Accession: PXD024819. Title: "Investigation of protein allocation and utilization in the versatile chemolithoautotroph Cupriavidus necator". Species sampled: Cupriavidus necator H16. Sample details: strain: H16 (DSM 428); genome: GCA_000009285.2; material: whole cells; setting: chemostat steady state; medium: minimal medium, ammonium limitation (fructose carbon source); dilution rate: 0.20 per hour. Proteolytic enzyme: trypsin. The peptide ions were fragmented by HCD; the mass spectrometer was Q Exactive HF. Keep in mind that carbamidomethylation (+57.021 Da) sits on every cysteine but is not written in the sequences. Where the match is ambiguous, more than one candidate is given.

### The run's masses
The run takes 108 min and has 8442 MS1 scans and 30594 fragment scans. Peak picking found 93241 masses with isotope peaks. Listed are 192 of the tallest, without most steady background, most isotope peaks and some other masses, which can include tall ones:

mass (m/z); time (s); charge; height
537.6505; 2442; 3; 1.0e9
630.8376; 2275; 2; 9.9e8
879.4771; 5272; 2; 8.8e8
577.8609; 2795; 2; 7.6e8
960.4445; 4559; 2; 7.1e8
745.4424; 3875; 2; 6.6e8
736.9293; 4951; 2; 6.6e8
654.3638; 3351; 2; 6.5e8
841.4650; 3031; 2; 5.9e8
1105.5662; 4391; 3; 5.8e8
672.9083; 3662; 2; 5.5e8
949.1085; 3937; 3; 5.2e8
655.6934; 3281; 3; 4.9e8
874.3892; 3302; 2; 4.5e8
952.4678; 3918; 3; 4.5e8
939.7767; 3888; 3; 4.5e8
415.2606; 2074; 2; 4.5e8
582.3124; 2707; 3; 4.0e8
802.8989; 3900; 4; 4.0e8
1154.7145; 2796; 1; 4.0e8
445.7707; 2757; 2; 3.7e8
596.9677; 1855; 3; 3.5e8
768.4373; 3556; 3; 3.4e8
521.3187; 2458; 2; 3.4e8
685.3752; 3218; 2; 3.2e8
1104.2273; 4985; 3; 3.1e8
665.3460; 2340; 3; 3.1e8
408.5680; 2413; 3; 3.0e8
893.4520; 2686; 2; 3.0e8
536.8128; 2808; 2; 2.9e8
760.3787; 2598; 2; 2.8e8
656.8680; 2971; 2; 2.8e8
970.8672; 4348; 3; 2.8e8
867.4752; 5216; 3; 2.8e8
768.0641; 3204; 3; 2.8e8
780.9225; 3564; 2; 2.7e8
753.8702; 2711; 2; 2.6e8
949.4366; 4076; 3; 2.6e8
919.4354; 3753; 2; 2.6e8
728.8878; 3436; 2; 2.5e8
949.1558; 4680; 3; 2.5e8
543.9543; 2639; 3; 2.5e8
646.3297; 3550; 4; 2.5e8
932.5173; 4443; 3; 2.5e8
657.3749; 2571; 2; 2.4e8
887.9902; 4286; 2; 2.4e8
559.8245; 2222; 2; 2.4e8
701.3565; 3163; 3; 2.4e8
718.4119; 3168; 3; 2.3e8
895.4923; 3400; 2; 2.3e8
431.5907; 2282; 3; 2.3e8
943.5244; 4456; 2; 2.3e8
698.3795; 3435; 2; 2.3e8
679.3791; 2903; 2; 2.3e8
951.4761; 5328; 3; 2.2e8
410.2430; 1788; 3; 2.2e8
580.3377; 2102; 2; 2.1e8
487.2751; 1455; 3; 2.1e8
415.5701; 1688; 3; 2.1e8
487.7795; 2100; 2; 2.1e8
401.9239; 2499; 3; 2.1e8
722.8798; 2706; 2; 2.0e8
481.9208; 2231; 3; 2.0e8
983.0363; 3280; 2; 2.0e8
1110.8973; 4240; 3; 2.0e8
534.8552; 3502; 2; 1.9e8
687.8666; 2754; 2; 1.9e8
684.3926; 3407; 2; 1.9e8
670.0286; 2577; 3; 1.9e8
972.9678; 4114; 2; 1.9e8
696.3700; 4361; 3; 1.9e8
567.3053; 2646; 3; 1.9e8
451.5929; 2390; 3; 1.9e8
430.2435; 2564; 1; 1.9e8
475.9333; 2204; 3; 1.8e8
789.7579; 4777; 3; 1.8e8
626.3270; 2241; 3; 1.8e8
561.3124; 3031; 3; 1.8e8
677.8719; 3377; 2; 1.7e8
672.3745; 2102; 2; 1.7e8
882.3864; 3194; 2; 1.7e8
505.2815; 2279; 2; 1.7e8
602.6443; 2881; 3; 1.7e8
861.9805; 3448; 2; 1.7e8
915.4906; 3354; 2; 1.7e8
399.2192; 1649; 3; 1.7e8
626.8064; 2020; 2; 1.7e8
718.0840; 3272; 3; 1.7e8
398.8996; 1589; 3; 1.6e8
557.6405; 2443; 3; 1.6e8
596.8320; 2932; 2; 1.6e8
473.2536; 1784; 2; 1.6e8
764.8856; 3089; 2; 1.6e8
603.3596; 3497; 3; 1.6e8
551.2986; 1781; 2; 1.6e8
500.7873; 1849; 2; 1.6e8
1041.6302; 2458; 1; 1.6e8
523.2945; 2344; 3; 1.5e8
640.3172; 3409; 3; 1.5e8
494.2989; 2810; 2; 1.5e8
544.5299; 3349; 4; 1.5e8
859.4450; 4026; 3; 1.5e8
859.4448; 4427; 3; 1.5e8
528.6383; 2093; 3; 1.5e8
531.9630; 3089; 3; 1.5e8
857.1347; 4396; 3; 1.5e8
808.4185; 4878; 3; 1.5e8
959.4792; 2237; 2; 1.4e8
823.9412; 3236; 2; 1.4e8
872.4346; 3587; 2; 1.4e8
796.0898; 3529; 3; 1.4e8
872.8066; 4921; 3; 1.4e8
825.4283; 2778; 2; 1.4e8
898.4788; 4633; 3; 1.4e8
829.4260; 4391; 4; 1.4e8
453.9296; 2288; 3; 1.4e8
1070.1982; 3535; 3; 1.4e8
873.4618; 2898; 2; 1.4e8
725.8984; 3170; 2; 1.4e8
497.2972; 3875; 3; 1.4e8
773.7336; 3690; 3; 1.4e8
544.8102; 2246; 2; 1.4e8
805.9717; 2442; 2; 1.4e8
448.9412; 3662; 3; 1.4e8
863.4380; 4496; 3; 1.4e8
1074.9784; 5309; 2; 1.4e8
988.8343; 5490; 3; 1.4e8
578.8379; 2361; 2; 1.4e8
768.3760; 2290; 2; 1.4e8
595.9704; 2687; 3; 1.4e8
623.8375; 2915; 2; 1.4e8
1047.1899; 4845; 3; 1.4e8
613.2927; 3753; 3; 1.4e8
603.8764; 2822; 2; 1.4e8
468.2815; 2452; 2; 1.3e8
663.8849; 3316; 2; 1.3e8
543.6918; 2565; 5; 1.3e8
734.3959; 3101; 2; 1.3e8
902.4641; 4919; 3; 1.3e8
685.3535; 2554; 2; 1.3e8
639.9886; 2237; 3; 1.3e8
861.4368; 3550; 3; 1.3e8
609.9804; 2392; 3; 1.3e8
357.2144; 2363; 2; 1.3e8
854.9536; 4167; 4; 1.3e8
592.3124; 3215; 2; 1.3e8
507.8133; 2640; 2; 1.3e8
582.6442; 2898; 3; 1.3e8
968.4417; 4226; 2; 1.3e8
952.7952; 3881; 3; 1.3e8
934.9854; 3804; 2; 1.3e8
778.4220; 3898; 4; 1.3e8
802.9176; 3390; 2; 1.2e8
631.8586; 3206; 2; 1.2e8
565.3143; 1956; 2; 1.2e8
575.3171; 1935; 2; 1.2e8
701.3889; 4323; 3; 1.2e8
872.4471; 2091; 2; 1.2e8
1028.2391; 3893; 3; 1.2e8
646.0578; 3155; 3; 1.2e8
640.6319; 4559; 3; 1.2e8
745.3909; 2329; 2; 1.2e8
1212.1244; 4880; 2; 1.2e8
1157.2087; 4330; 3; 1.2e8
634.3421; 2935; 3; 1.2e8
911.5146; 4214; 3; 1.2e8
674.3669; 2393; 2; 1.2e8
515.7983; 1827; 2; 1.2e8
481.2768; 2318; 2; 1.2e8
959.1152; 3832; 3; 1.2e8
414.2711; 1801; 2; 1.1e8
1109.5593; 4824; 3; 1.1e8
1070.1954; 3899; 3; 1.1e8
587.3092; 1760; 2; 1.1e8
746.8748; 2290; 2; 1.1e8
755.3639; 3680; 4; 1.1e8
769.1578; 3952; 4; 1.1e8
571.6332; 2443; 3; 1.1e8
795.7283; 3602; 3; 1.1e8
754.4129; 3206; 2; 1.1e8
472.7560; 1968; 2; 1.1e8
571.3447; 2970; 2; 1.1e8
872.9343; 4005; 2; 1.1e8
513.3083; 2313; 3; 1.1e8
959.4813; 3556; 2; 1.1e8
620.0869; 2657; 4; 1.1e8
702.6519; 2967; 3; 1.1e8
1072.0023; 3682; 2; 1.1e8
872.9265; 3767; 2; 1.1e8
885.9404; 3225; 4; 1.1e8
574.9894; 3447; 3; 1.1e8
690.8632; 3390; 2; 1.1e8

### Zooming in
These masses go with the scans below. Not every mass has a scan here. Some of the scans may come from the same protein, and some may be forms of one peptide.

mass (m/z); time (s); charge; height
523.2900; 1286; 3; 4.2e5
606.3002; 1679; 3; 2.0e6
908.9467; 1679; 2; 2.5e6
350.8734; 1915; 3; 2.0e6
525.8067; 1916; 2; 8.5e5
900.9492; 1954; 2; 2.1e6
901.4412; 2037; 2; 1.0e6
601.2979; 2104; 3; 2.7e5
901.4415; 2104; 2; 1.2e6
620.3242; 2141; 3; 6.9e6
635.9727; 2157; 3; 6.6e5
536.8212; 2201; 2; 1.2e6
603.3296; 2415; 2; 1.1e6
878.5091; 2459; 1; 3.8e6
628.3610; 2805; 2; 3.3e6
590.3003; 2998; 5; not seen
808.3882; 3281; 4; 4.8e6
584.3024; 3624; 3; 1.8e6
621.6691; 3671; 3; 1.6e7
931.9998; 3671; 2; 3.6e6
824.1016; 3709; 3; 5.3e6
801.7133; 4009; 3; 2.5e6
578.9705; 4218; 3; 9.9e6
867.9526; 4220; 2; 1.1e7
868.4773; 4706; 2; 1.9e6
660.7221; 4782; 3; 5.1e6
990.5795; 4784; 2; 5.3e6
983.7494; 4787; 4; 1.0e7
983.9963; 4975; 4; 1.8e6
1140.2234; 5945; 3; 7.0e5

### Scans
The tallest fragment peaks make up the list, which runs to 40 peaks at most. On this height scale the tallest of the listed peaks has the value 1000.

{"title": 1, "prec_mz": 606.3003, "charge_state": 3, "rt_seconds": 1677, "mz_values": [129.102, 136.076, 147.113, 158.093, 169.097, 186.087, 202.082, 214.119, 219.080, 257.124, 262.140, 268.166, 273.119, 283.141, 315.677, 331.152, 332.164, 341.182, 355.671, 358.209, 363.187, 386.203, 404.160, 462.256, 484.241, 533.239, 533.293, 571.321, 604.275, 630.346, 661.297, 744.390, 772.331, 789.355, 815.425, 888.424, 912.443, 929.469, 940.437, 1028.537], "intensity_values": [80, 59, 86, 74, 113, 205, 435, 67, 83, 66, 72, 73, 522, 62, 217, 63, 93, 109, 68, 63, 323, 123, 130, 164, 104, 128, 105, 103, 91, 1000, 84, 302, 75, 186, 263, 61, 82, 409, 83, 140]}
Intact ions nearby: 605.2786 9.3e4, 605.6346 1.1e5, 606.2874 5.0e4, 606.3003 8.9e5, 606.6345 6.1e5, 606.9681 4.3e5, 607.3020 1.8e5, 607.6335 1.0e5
Peptide call: SNAIM(ox)AGQVNANPAVTDK [confident]
From: C-type cytochrome (H16_A1121, Q0KCK9)
Fragment matches: 147.113: y1 | 262.140: y2 | 363.187: y3 | 462.256: y4 | 533.293: y5 | 630.346: y6 | 315.677: y6^2+ | 744.390: y7 | 815.425: y8 | 929.469: y9 | 1028.537: y10 | 202.082: b2 | 273.119: b3 | 386.203: b4 | 533.239: b5 | 604.275: b6 | 661.297: b7 | 789.355: b8 | 888.424: b9 | 129.102: y1-H2O | 912.443: y9-NH3 | 772.331: b8-NH3 | 358.209: a4 | 158.093: internal NA-CO | 169.097: internal PA | 186.087: internal NA | 214.119: internal VN | 219.080: internal M(ox)A | 257.124: internal AGQ | 268.166: internal PAV | 283.141: internal ANP | 332.164: internal AIM(ox) | 404.160: internal M(ox)AGQ | 484.241: internal PAVTD

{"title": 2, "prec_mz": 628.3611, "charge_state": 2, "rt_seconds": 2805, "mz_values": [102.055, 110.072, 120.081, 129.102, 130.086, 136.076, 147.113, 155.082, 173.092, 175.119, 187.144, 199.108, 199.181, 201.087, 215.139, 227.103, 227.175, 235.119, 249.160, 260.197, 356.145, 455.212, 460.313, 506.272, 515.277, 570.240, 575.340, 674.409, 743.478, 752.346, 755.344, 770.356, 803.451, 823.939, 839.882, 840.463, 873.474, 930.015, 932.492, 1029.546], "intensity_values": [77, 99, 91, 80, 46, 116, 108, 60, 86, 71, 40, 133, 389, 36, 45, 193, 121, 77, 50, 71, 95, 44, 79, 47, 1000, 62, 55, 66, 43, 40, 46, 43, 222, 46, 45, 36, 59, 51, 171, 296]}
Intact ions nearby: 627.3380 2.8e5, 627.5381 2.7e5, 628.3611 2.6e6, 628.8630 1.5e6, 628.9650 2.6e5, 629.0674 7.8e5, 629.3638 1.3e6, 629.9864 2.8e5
Peptide call: LLPEEVDTVLK [confident]
From: Ribosomal protein uL3 glutamine methyltransferase (dam, Q0KA01)
Fragment matches: 147.113: y1 | 260.197: y2 | 460.313: y4 | 575.340: y5 | 674.409: y6 | 803.451: y7 | 932.492: y8 | 1029.546: y9 | 515.277: y9^2+ | 227.175: b2 | 129.102: y1-H2O | 130.086: y1-NH3 | 506.272: y9-H2O^2+ | 199.181: a2 | 199.108: internal PE-CO | 227.103: internal PE | 356.145: internal PEE | 455.212: internal PEEV | 570.240: internal PEEVD | 102.055: E immonium

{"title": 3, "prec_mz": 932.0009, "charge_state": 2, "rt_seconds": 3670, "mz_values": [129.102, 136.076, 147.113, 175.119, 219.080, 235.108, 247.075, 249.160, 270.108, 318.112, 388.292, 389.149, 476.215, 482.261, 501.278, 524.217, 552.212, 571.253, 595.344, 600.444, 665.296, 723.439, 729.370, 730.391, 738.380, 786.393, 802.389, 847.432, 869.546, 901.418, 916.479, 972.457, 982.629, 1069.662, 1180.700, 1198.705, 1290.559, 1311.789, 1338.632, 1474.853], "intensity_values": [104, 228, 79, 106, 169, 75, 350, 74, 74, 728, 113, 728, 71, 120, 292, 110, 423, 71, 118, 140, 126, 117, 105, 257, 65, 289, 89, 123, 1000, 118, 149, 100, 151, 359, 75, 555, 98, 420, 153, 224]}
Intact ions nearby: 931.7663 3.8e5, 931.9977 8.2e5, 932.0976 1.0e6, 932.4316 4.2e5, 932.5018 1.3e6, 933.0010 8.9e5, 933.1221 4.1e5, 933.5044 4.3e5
Peptide call: DMAAYIESLPGDLVLKK [confident]
From: C-type cytochrome (H16_A1121, Q0KCK9)
Fragment matches: 147.113: y1 | 388.292: y3 | 600.444: y5 | 869.546: y8 | 982.629: y9 | 1069.662: y10 | 1198.705: y11 | 1311.789: y12 | 1474.853: y13 | 247.075: b2 | 318.112: b3 | 389.149: b4 | 552.212: b5 | 665.296: b6 | 129.102: y1-H2O | 1180.700: y11-H2O | 219.080: a2 | 524.217: a5 | 235.108: internal AY | 270.108: internal PGD | 482.261: internal PGDLV | 595.344: internal PGDLVL | 136.076: Y immonium

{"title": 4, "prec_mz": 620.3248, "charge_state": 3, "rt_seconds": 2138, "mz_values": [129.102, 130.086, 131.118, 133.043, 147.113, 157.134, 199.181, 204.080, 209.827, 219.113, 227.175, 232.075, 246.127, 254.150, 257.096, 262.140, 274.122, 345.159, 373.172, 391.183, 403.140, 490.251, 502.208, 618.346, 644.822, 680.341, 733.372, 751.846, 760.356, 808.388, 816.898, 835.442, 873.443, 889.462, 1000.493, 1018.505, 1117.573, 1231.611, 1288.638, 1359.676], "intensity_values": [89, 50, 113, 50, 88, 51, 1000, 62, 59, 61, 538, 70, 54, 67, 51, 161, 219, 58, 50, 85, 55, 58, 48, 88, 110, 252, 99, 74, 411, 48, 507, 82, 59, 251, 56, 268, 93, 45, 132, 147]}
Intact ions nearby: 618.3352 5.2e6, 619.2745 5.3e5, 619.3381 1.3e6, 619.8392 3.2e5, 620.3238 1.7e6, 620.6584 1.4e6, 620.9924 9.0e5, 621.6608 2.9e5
Peptide call: IILCAGNVEGVDKVEDK [confident]
From: Potassium binding protein Kbp (lysM, Q0KCT9)
Fragment matches: 147.113: y1 | 262.140: y2 | 391.183: y3 | 490.251: y4 | 618.346: y5 | 733.372: y6 | 889.462: y8 | 1018.505: y9 | 1117.573: y10 | 1231.611: y11 | 1288.638: y12 | 644.822: y12^2+ | 1359.676: y13 | 680.341: y13^2+ | 760.356: y14^2+ | 816.898: y15^2+ | 873.443: y16^2+ | 227.175: b2 | 129.102: y1-H2O | 130.086: y1-NH3 | 373.172: y3-H2O | 1000.493: y9-H2O | 751.846: y14-NH3^2+ | 808.388: y15-NH3^2+ | 199.181: a2 | 204.080: internal CA-CO | 232.075: internal CA | 246.127: internal LC-CO | 274.122: internal LC | 345.159: internal LCA | 403.140: internal CAGN | 133.043: C(cam) immonium

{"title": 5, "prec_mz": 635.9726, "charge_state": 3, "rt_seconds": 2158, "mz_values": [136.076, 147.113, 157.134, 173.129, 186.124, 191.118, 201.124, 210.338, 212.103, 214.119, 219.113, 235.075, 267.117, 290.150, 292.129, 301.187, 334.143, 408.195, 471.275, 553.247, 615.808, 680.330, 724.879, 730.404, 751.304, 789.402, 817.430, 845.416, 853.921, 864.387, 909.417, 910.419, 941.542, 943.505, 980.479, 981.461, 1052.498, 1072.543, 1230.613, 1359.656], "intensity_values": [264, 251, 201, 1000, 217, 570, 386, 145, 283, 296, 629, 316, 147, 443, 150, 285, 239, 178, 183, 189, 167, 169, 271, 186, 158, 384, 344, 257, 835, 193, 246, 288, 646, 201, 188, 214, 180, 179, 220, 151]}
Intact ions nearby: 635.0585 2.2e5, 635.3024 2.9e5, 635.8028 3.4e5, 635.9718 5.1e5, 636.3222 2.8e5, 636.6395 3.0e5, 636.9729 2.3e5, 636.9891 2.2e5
Peptide call: M(ox)SVNVESAESSWHTVVK [confident]
From: Potassium binding protein Kbp (lysM, Q0KCT9)
Fragment matches: 147.113: y1 | 173.129: y3^2+ | 943.505: y8 | 1072.543: y9 | 1230.613: y11 | 615.808: y11^2+ | 1359.656: y12 | 680.330: y12^2+ | 235.075: b2 | 334.143: b3

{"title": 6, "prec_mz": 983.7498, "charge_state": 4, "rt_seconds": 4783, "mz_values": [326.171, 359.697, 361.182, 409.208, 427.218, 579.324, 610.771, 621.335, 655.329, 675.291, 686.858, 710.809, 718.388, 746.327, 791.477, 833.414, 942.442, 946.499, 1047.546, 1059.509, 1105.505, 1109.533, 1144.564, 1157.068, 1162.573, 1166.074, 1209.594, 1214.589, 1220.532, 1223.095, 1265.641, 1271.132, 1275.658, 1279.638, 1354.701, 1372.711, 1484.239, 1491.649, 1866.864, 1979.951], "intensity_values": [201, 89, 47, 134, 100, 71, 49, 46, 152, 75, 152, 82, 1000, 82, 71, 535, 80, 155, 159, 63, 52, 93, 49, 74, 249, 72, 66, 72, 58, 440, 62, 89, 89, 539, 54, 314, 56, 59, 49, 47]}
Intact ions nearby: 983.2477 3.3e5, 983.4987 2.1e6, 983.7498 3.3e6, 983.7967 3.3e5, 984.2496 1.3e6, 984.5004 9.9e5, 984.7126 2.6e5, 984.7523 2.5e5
Peptide call: LSFGHGSANAYDEAAYLVLHTLNLPLDTLDPFLDAR with an M+2 precursor [confident]
From: Ribosomal protein uL3 glutamine methyltransferase (dam, Q0KA01)
Fragment matches: 361.182: y3 | 621.335: y5 | 718.388: y6 | 359.697: y6^2+ | 833.414: y7 | 946.499: y8 | 1047.546: y9 | 1162.573: y10 | 1275.658: y11 | 1372.711: y12 | 686.858: y12^2+ | 942.442: b10 | 1105.505: b11 | 1220.532: b12 | 610.771: b12^2+ | 675.291: b13^2+ | 710.809: b14^2+ | 1491.649: b15 | 746.327: b15^2+ | 1866.864: b18 | 1979.951: b19 | 1109.533: b21^2+ | 1166.074: b22^2+ | 1223.095: b23^2+ | 1279.638: b24^2+ | 1144.564: y10-H2O | 1354.701: y12-H2O | 1157.068: b22-H2O^2+ | 1214.589: b23-NH3^2+ | 1271.132: b24-NH3^2+ | 1484.239: b28-NH3^2+ | 326.171: internal PLD | 427.218: internal PLDT | 655.329: internal PLDTLD

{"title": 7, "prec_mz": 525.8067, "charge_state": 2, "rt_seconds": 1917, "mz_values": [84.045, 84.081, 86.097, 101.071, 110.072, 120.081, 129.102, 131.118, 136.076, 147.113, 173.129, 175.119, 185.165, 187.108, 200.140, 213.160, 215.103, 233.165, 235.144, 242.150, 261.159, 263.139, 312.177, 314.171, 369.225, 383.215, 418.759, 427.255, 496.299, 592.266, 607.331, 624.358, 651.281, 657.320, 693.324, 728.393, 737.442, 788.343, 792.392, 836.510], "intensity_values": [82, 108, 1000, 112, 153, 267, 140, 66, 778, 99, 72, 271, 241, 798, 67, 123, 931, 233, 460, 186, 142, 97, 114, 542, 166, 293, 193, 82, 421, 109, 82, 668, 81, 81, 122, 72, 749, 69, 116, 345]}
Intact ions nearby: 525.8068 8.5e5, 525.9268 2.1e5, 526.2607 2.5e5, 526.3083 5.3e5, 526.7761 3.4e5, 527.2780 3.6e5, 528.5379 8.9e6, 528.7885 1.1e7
Peptide call: DVVLQIAHR [confident]
From: N-acetylmuramoyl-L-alanine amidase AmiC (amiC, Q0KE26)
Fragment matches: 175.119: y1 | 312.177: y2 | 383.215: y3 | 496.299: y4 | 624.358: y5 | 737.442: y6 | 369.225: y6^2+ | 836.510: y7 | 418.759: y7^2+ | 215.103: b2 | 314.171: b3 | 427.255: b4 | 607.331: y5-NH3 | 187.108: a2 | 185.165: internal VL-CO | 213.160: internal VL | 242.150: internal LQ | 84.045: Q-NH3 immonium | 86.097: L/I immonium | 101.071: Q immonium | 110.072: H immonium

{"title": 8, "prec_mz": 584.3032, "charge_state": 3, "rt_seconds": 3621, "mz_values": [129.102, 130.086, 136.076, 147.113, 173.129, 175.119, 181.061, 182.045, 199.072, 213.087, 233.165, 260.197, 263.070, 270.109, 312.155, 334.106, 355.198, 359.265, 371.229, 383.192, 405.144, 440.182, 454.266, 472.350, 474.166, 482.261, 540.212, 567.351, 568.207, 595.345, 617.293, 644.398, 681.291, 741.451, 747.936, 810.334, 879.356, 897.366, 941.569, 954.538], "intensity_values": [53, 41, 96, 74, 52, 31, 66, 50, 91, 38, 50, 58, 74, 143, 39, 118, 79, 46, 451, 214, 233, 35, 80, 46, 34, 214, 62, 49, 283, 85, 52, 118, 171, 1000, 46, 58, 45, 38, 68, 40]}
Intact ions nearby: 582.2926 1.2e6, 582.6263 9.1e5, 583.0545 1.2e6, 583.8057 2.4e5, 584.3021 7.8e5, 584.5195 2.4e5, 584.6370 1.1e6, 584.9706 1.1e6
Peptide call: DM(ox)AAYIESLPGDLVLK [confident]
From: C-type cytochrome (H16_A1121, Q0KCK9)
Fragment matches: 147.113: y1 | 260.197: y2 | 359.265: y3 | 472.350: y4 | 644.398: y6 | 741.451: y7 | 371.229: y7^2+ | 941.569: y9 | 263.070: b2 | 334.106: b3 | 405.144: b4 | 568.207: b5 | 681.291: b6 | 810.334: b7 | 897.366: b8 | 129.102: y1-H2O | 130.086: y1-NH3 | 199.072: b2-CH4SO | 270.109: b3-CH4SO | 617.293: b6-CH4SO | 879.356: b8-H2O | 540.212: a5 | 355.198: internal SLPG | 383.192: internal LPGD | 482.261: internal PGDLV | 595.345: internal PGDLVL | 136.076: Y immonium

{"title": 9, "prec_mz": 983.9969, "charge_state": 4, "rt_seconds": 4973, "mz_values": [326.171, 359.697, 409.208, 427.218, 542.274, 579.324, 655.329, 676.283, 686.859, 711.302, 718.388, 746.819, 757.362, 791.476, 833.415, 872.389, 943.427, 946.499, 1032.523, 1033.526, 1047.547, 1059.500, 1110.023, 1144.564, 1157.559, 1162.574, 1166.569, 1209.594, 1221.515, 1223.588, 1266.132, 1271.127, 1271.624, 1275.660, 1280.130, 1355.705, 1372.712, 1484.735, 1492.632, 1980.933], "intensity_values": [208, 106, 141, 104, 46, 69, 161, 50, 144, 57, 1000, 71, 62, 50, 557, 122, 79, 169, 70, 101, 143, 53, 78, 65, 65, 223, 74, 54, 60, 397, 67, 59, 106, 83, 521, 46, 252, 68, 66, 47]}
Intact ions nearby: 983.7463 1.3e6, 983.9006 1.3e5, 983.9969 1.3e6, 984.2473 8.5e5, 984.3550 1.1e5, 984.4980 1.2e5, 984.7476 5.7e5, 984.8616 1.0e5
Peptide call: LSFGHGSAN(deam)AYDEAAYLVLHTLNLPLDTLDPFLDAR with an M+2 precursor [fairly confident]
From: Ribosomal protein uL3 glutamine methyltransferase (dam, Q0KA01)
Fragment matches: 718.388: y6 | 359.697: y6^2+ | 833.415: y7 | 946.499: y8 | 1047.547: y9 | 1162.574: y10 | 1275.660: y11 | 1372.712: y12 | 686.859: y12^2+ | 542.274: b5 | 757.362: b8 | 872.389: b9 | 943.427: b10 | 1221.515: b12 | 711.302: b14^2+ | 1492.632: b15 | 746.819: b15^2+ | 1980.933: b19 | 1059.500: b20^2+ | 1110.023: b21^2+ | 1166.569: b22^2+ | 1223.588: b23^2+ | 1280.130: b24^2+ | 1033.526: b29^3+ | 1144.564: y10-H2O | 1157.559: b22-H2O^2+ | 1271.127: b24-H2O^2+ | 1271.624: b24-NH3^2+ | 326.171: internal PLD | 427.218: internal PLDT | 655.329: internal PLDTLD

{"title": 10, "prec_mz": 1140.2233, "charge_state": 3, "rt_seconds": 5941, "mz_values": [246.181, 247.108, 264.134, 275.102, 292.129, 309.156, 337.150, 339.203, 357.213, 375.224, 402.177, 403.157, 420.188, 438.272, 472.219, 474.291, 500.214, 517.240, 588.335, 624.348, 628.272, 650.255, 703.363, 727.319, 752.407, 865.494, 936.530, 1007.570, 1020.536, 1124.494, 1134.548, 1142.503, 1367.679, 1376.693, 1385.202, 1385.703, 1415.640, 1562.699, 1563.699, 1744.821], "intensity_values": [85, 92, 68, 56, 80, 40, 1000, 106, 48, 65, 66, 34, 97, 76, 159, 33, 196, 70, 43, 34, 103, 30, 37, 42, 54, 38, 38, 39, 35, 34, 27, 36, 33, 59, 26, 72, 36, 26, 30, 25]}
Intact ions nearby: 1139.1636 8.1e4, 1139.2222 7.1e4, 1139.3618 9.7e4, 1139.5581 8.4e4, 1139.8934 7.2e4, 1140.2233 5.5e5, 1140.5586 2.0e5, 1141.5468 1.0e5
Peptide call: no confident match

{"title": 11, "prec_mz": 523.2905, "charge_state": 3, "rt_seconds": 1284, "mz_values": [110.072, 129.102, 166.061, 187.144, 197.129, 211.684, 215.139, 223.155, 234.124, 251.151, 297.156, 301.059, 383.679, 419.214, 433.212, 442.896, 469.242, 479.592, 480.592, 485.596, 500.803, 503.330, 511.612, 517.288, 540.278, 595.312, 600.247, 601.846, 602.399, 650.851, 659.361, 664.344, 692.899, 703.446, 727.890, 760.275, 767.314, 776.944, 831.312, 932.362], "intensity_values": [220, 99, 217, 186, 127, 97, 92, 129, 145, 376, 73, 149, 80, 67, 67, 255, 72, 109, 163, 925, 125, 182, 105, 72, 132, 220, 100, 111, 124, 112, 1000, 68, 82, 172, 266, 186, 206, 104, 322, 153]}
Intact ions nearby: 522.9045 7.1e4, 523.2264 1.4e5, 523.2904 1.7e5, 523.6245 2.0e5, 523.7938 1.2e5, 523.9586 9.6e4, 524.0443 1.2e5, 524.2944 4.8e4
Peptide call: no reliable match

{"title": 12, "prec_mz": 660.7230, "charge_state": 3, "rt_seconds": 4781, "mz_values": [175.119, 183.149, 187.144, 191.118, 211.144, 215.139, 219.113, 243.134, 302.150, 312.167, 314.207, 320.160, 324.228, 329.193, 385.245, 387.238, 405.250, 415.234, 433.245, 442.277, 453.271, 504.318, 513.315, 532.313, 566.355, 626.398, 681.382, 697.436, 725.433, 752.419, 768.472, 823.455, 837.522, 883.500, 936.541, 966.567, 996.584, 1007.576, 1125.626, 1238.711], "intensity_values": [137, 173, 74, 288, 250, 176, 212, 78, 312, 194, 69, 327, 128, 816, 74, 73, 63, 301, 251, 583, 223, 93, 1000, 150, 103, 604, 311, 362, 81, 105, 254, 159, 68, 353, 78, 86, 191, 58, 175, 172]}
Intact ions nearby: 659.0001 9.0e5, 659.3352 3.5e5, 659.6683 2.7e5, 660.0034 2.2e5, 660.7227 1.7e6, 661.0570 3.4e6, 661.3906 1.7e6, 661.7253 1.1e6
Peptide call: AFTLVPLLELDAALAIPGR [confident]
From: 2-amino-4-hydroxy-6-hydroxymethyldihydropteridine pyrophosphokinase (folK, Q0K764)
Fragment matches: 175.119: y1 | 329.193: y3 | 442.277: y4 | 513.315: y5 | 626.398: y6 | 697.436: y7 | 768.472: y8 | 883.500: y9 | 996.584: y10 | 1125.626: y11 | 1238.711: y12 | 219.113: b2 | 320.160: b3 | 433.245: b4 | 532.313: b5 | 312.167: y3-NH3 | 302.150: b3-H2O | 415.234: b4-H2O | 837.522: b8-H2O | 966.567: b9-H2O | 191.118: a2 | 405.250: a4 | 504.318: a5 | 183.149: internal PL-CO | 187.144: internal TL-CO | 211.144: internal PL | 215.139: internal TL | 243.134: internal LE | 314.207: internal TLV | 324.228: internal PLL | 453.271: internal PLLE | 566.355: internal PLLEL | 681.382: internal PLLELD

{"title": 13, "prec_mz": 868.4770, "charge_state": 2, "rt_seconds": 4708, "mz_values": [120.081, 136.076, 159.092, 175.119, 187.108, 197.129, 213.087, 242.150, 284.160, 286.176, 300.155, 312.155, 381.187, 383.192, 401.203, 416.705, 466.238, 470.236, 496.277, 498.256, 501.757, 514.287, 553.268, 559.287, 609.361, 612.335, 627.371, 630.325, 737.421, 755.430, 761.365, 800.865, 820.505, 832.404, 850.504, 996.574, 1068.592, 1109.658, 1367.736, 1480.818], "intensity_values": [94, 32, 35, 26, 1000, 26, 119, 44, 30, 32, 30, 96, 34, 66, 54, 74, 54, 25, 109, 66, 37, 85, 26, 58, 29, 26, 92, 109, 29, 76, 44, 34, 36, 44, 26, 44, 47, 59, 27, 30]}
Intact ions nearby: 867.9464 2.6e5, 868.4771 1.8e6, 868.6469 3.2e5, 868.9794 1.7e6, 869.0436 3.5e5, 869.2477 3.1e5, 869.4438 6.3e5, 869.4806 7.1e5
Peptide call: DAITLLQLQLEPDVPA [fairly confident]
From: DUF465 domain-containing protein (H16_A1431, Q0KBQ5)
Fragment matches: 187.108: y2 | 286.176: y3 | 498.256: y5 | 300.155: b3 | 401.203: b4 | 514.287: b5 | 627.371: b6 | 755.430: b7 | 996.574: b9 | 1109.658: b10 | 383.192: b4-H2O | 496.277: b5-H2O | 609.361: b6-H2O | 737.421: b7-H2O | 850.504: b8-H2O | 197.129: internal VP | 213.087: internal PD | 242.150: internal LQ | 312.155: internal PDV

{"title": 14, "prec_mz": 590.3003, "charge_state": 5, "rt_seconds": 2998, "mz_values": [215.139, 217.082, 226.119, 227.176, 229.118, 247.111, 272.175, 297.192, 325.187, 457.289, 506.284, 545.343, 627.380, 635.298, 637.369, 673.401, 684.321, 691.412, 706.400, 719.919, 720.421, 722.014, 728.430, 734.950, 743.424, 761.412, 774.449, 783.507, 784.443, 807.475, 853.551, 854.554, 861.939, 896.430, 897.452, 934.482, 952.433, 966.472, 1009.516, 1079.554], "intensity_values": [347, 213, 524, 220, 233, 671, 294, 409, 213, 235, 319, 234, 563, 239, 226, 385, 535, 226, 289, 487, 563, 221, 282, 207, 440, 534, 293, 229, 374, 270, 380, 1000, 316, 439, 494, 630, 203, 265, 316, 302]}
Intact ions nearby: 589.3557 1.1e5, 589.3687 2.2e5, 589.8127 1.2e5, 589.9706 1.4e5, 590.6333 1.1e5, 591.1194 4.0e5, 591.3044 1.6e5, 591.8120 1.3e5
Peptide call: TLDLDLLLFGDEQHDHEHLTVPHPR [fairly confident]
From: 2-amino-4-hydroxy-6-hydroxymethyldihydropteridine pyrophosphokinase (folK, Q0K764)
Fragment matches: 506.284: y4 | 706.400: y6 | 635.298: y16^3+ | 684.321: y17^3+ | 722.014: y18^3+ | 215.139: b2 | 784.443: b7

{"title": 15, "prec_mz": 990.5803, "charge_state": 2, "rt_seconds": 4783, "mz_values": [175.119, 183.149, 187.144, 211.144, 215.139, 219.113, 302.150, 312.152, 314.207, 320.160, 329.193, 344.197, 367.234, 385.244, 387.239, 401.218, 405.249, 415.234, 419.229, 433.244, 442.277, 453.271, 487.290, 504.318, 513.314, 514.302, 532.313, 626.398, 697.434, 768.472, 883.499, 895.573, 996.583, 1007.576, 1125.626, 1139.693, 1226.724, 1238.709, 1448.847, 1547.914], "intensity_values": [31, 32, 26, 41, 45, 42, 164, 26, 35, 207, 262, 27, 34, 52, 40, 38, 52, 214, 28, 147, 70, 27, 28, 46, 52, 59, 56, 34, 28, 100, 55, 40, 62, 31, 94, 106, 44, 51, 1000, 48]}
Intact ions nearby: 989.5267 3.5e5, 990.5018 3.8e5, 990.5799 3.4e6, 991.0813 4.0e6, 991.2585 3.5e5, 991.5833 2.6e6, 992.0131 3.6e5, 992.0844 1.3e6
Same neutral mass as scan 12, in a different charge state and at about the same time. The peaks in common include scan 12's y5, y6, y7, y8, y9, y10, y11 and y12.
Peptide call: AFTLVPLLELDAALAIPGR [confident]
From: 2-amino-4-hydroxy-6-hydroxymethyldihydropteridine pyrophosphokinase (folK, Q0K764)
Fragment matches: 175.119: y1 | 329.193: y3 | 442.277: y4 | 513.314: y5 | 626.398: y6 | 697.434: y7 | 768.472: y8 | 883.499: y9 | 996.583: y10 | 1125.626: y11 | 1238.709: y12 | 1448.847: y14 | 1547.914: y15 | 219.113: b2 | 320.160: b3 | 433.244: b4 | 532.313: b5 | 302.150: b3-H2O | 415.234: b4-H2O | 514.302: b5-H2O | 405.249: a4 | 504.318: a5 | 183.149: internal PL-CO | 187.144: internal TL-CO | 211.144: internal PL | 215.139: internal TL | 314.207: internal TLV | 453.271: internal PLLE

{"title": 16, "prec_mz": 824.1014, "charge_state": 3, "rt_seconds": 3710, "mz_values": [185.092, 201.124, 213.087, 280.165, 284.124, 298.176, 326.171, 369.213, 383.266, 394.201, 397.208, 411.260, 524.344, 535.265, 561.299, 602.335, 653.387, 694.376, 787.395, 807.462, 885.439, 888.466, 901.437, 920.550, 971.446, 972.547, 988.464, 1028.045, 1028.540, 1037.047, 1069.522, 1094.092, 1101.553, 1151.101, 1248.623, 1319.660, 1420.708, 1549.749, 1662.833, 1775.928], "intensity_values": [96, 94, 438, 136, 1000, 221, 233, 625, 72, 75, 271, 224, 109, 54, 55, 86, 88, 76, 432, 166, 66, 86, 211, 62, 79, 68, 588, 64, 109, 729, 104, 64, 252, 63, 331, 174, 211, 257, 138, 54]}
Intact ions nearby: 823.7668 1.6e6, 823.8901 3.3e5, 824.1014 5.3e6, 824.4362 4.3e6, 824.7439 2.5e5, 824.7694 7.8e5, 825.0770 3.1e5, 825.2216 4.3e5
Peptide call: APDIPSILIETAFISNPEEERK with an M+1 precursor [confident]
From: N-acetylmuramoyl-L-alanine amidase AmiC (amiC, Q0KE26)
Fragment matches: 561.299: y4 | 787.395: y6 | 394.201: y6^2+ | 901.437: y7 | 988.464: y8 | 1101.553: y9 | 1248.623: y10 | 1319.660: y11 | 1420.708: y12 | 1549.749: y13 | 1662.833: y14 | 1775.928: y15 | 888.466: y15^2+ | 1037.047: y18^2+ | 1151.101: y20^2+ | 284.124: b3 | 397.208: b4 | 694.376: b7 | 807.462: b8 | 920.550: b9 | 971.446: y8-NH3 | 1028.045: y18-H2O^2+ | 1028.540: y18-NH3^2+ | 369.213: a4 | 185.092: internal PS | 201.124: internal SI | 213.087: internal PD | 280.165: internal IPS-H2O | 298.176: internal IPS | 326.171: internal PDI | 411.260: internal IPSI | 524.344: internal PSILI | 653.387: internal PSILIE

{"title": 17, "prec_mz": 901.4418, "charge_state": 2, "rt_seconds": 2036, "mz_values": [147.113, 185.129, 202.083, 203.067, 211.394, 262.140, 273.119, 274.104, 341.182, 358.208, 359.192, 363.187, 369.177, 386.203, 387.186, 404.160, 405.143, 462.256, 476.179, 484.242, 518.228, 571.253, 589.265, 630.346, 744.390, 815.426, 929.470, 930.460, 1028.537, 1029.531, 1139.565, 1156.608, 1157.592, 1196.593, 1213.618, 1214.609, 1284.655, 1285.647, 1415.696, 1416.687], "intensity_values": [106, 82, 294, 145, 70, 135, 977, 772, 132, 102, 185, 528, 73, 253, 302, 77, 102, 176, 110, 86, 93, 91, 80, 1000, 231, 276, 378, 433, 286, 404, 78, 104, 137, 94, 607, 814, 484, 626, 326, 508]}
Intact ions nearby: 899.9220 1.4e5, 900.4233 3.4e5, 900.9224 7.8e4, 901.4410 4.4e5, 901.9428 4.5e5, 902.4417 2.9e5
Relative to scan 1, this peptide measures about 15.01 Da lighter. Recurring here: that scan's y2, y3, y4, y6, y7, y8, y9 and y10. Shifted by that mass: scan 1's b5 to 518.228, b6 to 589.265.
Peptide call: SN(deam)AIMAGQVNANPAVTDK [confident]
From: C-type cytochrome (H16_A1121, Q0KCK9)
Fragment matches: 147.113: y1 | 262.140: y2 | 363.187: y3 | 462.256: y4 | 630.346: y6 | 744.390: y7 | 815.426: y8 | 929.470: y9 | 1028.537: y10 | 1213.618: y12 | 1284.655: y13 | 1415.696: y14 | 203.067: b2 | 274.104: b3 | 387.186: b4 | 518.228: b5 | 589.265: b6 | 1139.565: y11-NH3 | 1196.593: y12-NH3 | 369.177: b4-H2O | 571.253: b6-H2O | 359.192: a4 | 185.129: internal AI | 484.242: internal PAVTD | 1285.647: y13 M+1

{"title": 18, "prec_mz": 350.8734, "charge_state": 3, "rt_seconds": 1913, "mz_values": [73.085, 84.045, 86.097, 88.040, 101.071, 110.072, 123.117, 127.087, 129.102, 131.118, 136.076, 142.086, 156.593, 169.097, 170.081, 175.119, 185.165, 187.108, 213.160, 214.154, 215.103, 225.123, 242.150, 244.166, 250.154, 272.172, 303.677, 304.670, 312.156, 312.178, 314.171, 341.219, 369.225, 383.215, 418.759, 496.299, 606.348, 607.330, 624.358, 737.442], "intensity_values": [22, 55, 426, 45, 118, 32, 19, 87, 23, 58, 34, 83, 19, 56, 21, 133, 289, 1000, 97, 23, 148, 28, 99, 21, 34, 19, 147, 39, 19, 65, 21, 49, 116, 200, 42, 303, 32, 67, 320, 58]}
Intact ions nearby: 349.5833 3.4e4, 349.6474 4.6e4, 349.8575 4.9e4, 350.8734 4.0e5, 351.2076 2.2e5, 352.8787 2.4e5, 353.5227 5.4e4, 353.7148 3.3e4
The same neutral mass as scan 7, at another charge and at about the same time. Recurring here: that scan's y1, y2, y3, y4, y5, y6, y6^2+ and y7^2+.
Peptide call: DVVLQIAHR [confident]
From: N-acetylmuramoyl-L-alanine amidase AmiC (amiC, Q0KE26)
Fragment matches: 175.119: y1 | 312.178: y2 | 156.593: y2^2+ | 383.215: y3 | 496.299: y4 | 624.358: y5 | 737.442: y6 | 369.225: y6^2+ | 418.759: y7^2+ | 215.103: b2 | 314.171: b3 | 607.330: y5-NH3 | 88.040: a1 | 187.108: a2 | 185.165: internal VL-CO | 213.160: internal VL | 214.154: internal LQ-CO | 242.150: internal LQ | 341.219: internal VLQ | 84.045: Q-NH3 immonium | 86.097: L/I immonium | 101.071: Q immonium | 110.072: H immonium

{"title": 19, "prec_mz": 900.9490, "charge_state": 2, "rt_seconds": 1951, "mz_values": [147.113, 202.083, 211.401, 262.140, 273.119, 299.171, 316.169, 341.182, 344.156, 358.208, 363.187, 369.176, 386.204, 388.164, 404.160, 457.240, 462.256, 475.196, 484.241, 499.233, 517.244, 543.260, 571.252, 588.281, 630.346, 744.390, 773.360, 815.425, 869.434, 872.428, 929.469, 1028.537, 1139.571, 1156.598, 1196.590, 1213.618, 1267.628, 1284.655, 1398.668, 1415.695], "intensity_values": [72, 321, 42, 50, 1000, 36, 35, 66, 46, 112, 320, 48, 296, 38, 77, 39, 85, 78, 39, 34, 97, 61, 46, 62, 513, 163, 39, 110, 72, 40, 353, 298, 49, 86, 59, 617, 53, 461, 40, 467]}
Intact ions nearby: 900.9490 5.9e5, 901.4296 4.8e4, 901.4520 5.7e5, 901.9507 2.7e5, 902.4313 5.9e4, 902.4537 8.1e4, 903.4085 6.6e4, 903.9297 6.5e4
Compared with scan 17, the neutral mass is about 0.99 Da lighter. Recurring here: scan 17's y6, y7, y8, y9, y10, y12, y13 and y14. Shifted by that mass: scan 17's b2 to 202.083, b3 to 273.119, b4 to 386.204, b5 to 517.244, b6 to 588.281.
Peptide call: SNAIMAGQVNANPAVTDK [confident]
From: C-type cytochrome (H16_A1121, Q0KCK9)
Fragment matches: 147.113: y1 | 262.140: y2 | 363.187: y3 | 462.256: y4 | 630.346: y6 | 744.390: y7 | 815.425: y8 | 929.469: y9 | 1028.537: y10 | 1156.598: y11 | 1213.618: y12 | 1284.655: y13 | 1415.695: y14 | 202.083: b2 | 273.119: b3 | 386.204: b4 | 517.244: b5 | 588.281: b6 | 773.360: b8 | 872.428: b9 | 1139.571: y11-NH3 | 1196.590: y12-NH3 | 1267.628: y13-NH3 | 1398.668: y14-NH3 | 369.176: b4-NH3 | 499.233: b5-H2O | 571.252: b6-NH3 | 358.208: a4 | 299.171: internal NAI | 316.169: internal AIM | 388.164: internal MAGQ | 484.241: internal PAVTD

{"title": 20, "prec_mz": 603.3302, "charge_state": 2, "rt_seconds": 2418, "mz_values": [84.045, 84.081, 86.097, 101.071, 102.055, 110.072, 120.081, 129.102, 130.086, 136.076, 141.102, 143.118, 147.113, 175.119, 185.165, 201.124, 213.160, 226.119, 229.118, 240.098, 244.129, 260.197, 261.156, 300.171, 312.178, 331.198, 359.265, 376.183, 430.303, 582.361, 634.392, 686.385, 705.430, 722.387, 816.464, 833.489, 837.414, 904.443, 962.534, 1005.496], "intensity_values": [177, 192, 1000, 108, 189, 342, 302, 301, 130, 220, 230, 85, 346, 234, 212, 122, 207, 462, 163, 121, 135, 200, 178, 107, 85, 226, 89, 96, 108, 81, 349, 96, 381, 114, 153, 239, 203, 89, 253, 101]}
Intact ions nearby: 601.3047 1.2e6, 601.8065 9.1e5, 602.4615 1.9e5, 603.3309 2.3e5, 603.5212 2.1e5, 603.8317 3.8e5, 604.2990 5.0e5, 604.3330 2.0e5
Peptide call: GSVEQAGFAVLK [confident]
From: N-acetylmuramoyl-L-alanine amidase AmiC (amiC, Q0KE26)
Fragment matches: 147.113: y1 | 260.197: y2 | 359.265: y3 | 430.303: y4 | 634.392: y6 | 705.430: y7 | 833.489: y8 | 962.534: y9 | 244.129: b3 | 129.102: y1-H2O | 130.086: y1-NH3 | 816.464: y8-NH3 | 226.119: b3-H2O | 185.165: internal VL-CO | 201.124: internal VE-CO | 213.160: internal VL | 229.118: internal VE | 84.045: E-H2O immonium | 84.081: K-NH3 immonium | 86.097: L/I immonium | 101.071: Q immonium | 102.055: E immonium | 120.081: F immonium

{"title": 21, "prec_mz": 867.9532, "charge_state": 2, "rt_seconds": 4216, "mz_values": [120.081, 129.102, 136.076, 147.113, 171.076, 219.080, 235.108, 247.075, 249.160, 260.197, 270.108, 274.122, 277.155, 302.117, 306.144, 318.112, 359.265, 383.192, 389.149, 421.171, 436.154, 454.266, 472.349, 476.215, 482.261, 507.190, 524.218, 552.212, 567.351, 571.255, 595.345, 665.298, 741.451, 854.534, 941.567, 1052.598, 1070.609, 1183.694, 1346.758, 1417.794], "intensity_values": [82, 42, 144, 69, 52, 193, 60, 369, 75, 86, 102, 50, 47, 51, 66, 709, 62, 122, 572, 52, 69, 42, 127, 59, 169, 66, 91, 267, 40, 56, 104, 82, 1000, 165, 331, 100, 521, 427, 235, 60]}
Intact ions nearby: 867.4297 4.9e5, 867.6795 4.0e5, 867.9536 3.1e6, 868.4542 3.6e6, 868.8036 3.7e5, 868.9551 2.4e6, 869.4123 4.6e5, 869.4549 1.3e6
Compared with scan 8, the neutral mass is about 16.00 Da lighter. Recurring here: that scan's y1, y2, y3, y4, y7 and y9. Shifted by that mass: that scan's b2 to 247.075, b3 to 318.112, b4 to 389.149, b5 to 552.212, b6 to 665.298.
Peptide call: DMAAYIESLPGDLVLK [confident]
From: C-type cytochrome (H16_A1121, Q0KCK9)
Fragment matches: 147.113: y1 | 260.197: y2 | 359.265: y3 | 472.349: y4 | 741.451: y7 | 854.534: y8 | 941.567: y9 | 1070.609: y10 | 1183.694: y11 | 1346.758: y12 | 1417.794: y13 | 247.075: b2 | 318.112: b3 | 389.149: b4 | 552.212: b5 | 665.298: b6 | 129.102: y1-H2O | 1052.598: y10-H2O | 219.080: a2 | 524.218: a5 | 235.108: internal AY | 249.160: internal YI-CO | 270.108: internal PGD | 274.122: internal MAA | 277.155: internal YI | 306.144: internal AAY | 383.192: internal LPGD | 482.261: internal PGDLV | 595.345: internal PGDLVL | 136.076: Y immonium

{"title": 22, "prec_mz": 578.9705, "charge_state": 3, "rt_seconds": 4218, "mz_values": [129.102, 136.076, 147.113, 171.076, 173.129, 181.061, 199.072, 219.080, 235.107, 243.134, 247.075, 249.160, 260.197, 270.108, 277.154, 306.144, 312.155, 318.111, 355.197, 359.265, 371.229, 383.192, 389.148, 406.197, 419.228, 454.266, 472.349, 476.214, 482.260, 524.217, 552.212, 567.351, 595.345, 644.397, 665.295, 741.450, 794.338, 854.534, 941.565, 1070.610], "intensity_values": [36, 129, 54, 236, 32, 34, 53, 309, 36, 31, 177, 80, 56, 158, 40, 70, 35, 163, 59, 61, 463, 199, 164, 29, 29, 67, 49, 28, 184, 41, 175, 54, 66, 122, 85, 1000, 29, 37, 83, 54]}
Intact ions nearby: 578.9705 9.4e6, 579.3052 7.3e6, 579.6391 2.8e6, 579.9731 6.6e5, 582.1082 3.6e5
Same neutral mass as scan 21, in a different charge state and at about the same time. The peaks in common include that scan's y1, y2, y3, y4, y7, y8, y9 and y10.
Peptide call: DMAAYIESLPGDLVLK [confident]
From: C-type cytochrome (H16_A1121, Q0KCK9)
Fragment matches: 147.113: y1 | 260.197: y2 | 359.265: y3 | 472.349: y4 | 644.397: y6 | 741.450: y7 | 371.229: y7^2+ | 854.534: y8 | 941.565: y9 | 1070.610: y10 | 247.075: b2 | 318.111: b3 | 389.148: b4 | 552.212: b5 | 665.295: b6 | 794.338: b7 | 129.102: y1-H2O | 219.080: a2 | 524.217: a5 | 235.107: internal AY | 243.134: internal IE | 249.160: internal YI-CO | 270.108: internal PGD | 277.154: internal YI | 306.144: internal AAY | 355.197: internal SLPG | 383.192: internal LPGD | 406.197: internal YIE | 419.228: internal AAYI | 482.260: internal PGDLV | 595.345: internal PGDLVL | 136.076: Y immonium

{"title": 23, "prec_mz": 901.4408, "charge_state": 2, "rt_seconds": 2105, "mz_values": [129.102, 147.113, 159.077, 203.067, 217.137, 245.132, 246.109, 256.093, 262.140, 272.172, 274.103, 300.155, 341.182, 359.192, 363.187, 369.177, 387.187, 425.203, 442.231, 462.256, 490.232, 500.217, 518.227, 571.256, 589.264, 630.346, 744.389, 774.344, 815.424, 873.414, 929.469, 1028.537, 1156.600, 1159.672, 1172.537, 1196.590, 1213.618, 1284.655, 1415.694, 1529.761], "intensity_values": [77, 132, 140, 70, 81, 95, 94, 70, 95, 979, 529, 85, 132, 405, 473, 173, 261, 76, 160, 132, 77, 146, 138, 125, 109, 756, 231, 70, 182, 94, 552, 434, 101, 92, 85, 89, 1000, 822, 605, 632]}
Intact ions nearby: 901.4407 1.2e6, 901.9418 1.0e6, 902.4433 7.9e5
The same precursor as scan 17. Recurring here: that scan's y6, y7, y8, y9, y10, y12, y13 and y14.
Peptide call: SN(deam)AIMAGQVNANPAVTDK [confident]
From: C-type cytochrome (H16_A1121, Q0KCK9)
Fragment matches: 147.113: y1 | 262.140: y2 | 363.187: y3 | 462.256: y4 | 630.346: y6 | 744.389: y7 | 815.424: y8 | 929.469: y9 | 1028.537: y10 | 1156.600: y11 | 1213.618: y12 | 1284.655: y13 | 1415.694: y14 | 203.067: b2 | 274.103: b3 | 387.187: b4 | 518.227: b5 | 589.264: b6 | 774.344: b8 | 873.414: b9 | 1172.537: b12 | 129.102: y1-H2O | 1196.590: y12-NH3 | 256.093: b3-H2O | 369.177: b4-H2O | 500.217: b5-H2O | 571.256: b6-H2O | 246.109: a3 | 359.192: a4 | 490.232: a5 | 217.137: internal IM-CO | 245.132: internal IM | 300.155: internal N(deam)AI

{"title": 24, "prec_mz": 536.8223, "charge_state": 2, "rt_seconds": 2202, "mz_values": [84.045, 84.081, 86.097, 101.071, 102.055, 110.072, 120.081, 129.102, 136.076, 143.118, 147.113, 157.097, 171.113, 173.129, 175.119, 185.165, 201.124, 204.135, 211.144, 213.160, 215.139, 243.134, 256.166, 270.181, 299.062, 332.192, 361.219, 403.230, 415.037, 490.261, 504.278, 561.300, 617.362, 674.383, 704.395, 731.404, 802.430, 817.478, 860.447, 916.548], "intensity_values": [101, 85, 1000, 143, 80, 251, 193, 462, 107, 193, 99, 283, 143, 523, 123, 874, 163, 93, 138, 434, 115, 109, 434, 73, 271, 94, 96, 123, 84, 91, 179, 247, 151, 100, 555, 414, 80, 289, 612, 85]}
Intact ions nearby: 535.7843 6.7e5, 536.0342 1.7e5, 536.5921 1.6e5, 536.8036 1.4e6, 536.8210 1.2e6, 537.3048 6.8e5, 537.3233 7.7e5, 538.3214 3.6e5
Peptide call: GVVLSLTAQGK [confident]
From: MarR family transcriptional regulator (H16_B2559, Q0JY33)
Fragment matches: 147.113: y1 | 204.135: y2 | 332.192: y3 | 403.230: y4 | 504.278: y5 | 617.362: y6 | 704.395: y7 | 817.478: y8 | 916.548: y9 | 157.097: b2 | 256.166: b3 | 129.102: a2 | 84.045: Q-NH3 immonium | 84.081: K-NH3 immonium | 86.097: L/I immonium | 101.071: Q immonium

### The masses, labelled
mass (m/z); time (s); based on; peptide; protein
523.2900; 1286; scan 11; unknown; -
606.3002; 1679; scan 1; SNAIM(ox)AGQVNANPAVTDK; C-type cytochrome (Q0KCK9)
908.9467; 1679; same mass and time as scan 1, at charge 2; SNAIM(ox)AGQVNANPAVTDK; C-type cytochrome (Q0KCK9)
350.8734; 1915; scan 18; DVVLQIAHR; amiC
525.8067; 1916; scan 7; DVVLQIAHR; amiC
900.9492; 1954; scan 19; SNAIMAGQVNANPAVTDK; C-type cytochrome (Q0KCK9)
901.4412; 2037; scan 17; SN(deam)AIMAGQVNANPAVTDK; C-type cytochrome (Q0KCK9)
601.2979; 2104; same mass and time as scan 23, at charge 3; SN(deam)AIMAGQVNANPAVTDK; C-type cytochrome (Q0KCK9)
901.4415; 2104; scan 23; SN(deam)AIMAGQVNANPAVTDK; C-type cytochrome (Q0KCK9)
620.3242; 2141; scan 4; IILCAGNVEGVDKVEDK; lysM
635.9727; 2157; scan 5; M(ox)SVNVESAESSWHTVVK; lysM
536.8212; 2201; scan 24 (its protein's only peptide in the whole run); GVVLSLTAQGK; MarR family transcriptional regulator (Q0JY33) (rests on one peptide)
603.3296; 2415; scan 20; GSVEQAGFAVLK; amiC
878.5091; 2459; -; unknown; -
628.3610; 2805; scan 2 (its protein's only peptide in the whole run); LLPEEVDTVLK; dam (rests on one peptide)
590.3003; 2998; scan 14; TLDLDLLLFGDEQHDHEHLTVPHPR; folK
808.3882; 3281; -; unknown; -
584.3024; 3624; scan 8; DM(ox)AAYIESLPGDLVLK; C-type cytochrome (Q0KCK9)
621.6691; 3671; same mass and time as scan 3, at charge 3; DMAAYIESLPGDLVLKK; C-type cytochrome (Q0KCK9)
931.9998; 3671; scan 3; DMAAYIESLPGDLVLKK; C-type cytochrome (Q0KCK9)
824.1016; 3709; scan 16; APDIPSILIETAFISNPEEERK with an M+1 precursor; amiC
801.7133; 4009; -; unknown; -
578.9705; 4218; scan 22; DMAAYIESLPGDLVLK; C-type cytochrome (Q0KCK9)
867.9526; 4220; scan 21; DMAAYIESLPGDLVLK; C-type cytochrome (Q0KCK9)
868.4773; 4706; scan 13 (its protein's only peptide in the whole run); DAITLLQLQLEPDVPA; DUF465 domain-containing protein (Q0KBQ5) (rests on one peptide)
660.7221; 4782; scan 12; AFTLVPLLELDAALAIPGR; folK
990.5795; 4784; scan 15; AFTLVPLLELDAALAIPGR; folK
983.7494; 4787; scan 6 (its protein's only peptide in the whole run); LSFGHGSANAYDEAAYLVLHTLNLPLDTLDPFLDAR with an M+2 precursor; dam (rests on one peptide)
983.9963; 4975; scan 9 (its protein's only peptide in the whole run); LSFGHGSAN(deam)AYDEAAYLVLHTLNLPLDTLDPFLDAR with an M+2 precursor; dam (rests on one peptide)
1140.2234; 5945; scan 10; unknown; -

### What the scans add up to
- Scans 1, 3, 8, 17, 19, 21, 22 and 23: 3 peptides of C-type cytochrome (H16_A1121, Q0KCK9). These scans cover residues 85-102 and 116-132 of its 132 residues.
- Scans 2, 6 and 9: 2 peptides of Ribosomal protein uL3 glutamine methyltransferase (dam, Q0KA01). These scans cover residues 26-72 of its 297 residues.
- Scans 4 and 5: 2 peptides of Potassium binding protein Kbp (lysM, Q0KCT9). These scans cover residues 87-120 of its 167 residues.
- Scans 7, 16, 18 and 20: 3 peptides of N-acetylmuramoyl-L-alanine amidase AmiC (amiC, Q0KE26). These scans cover residues 293-301 and 433-466 of its 500 residues.
- Scans 12, 14 and 15: 2 peptides of 2-amino-4-hydroxy-6-hydroxymethyldihydropteridine pyrophosphokinase (folK, Q0K764). These scans cover residues 92-116 and 121-139 of its 179 residues.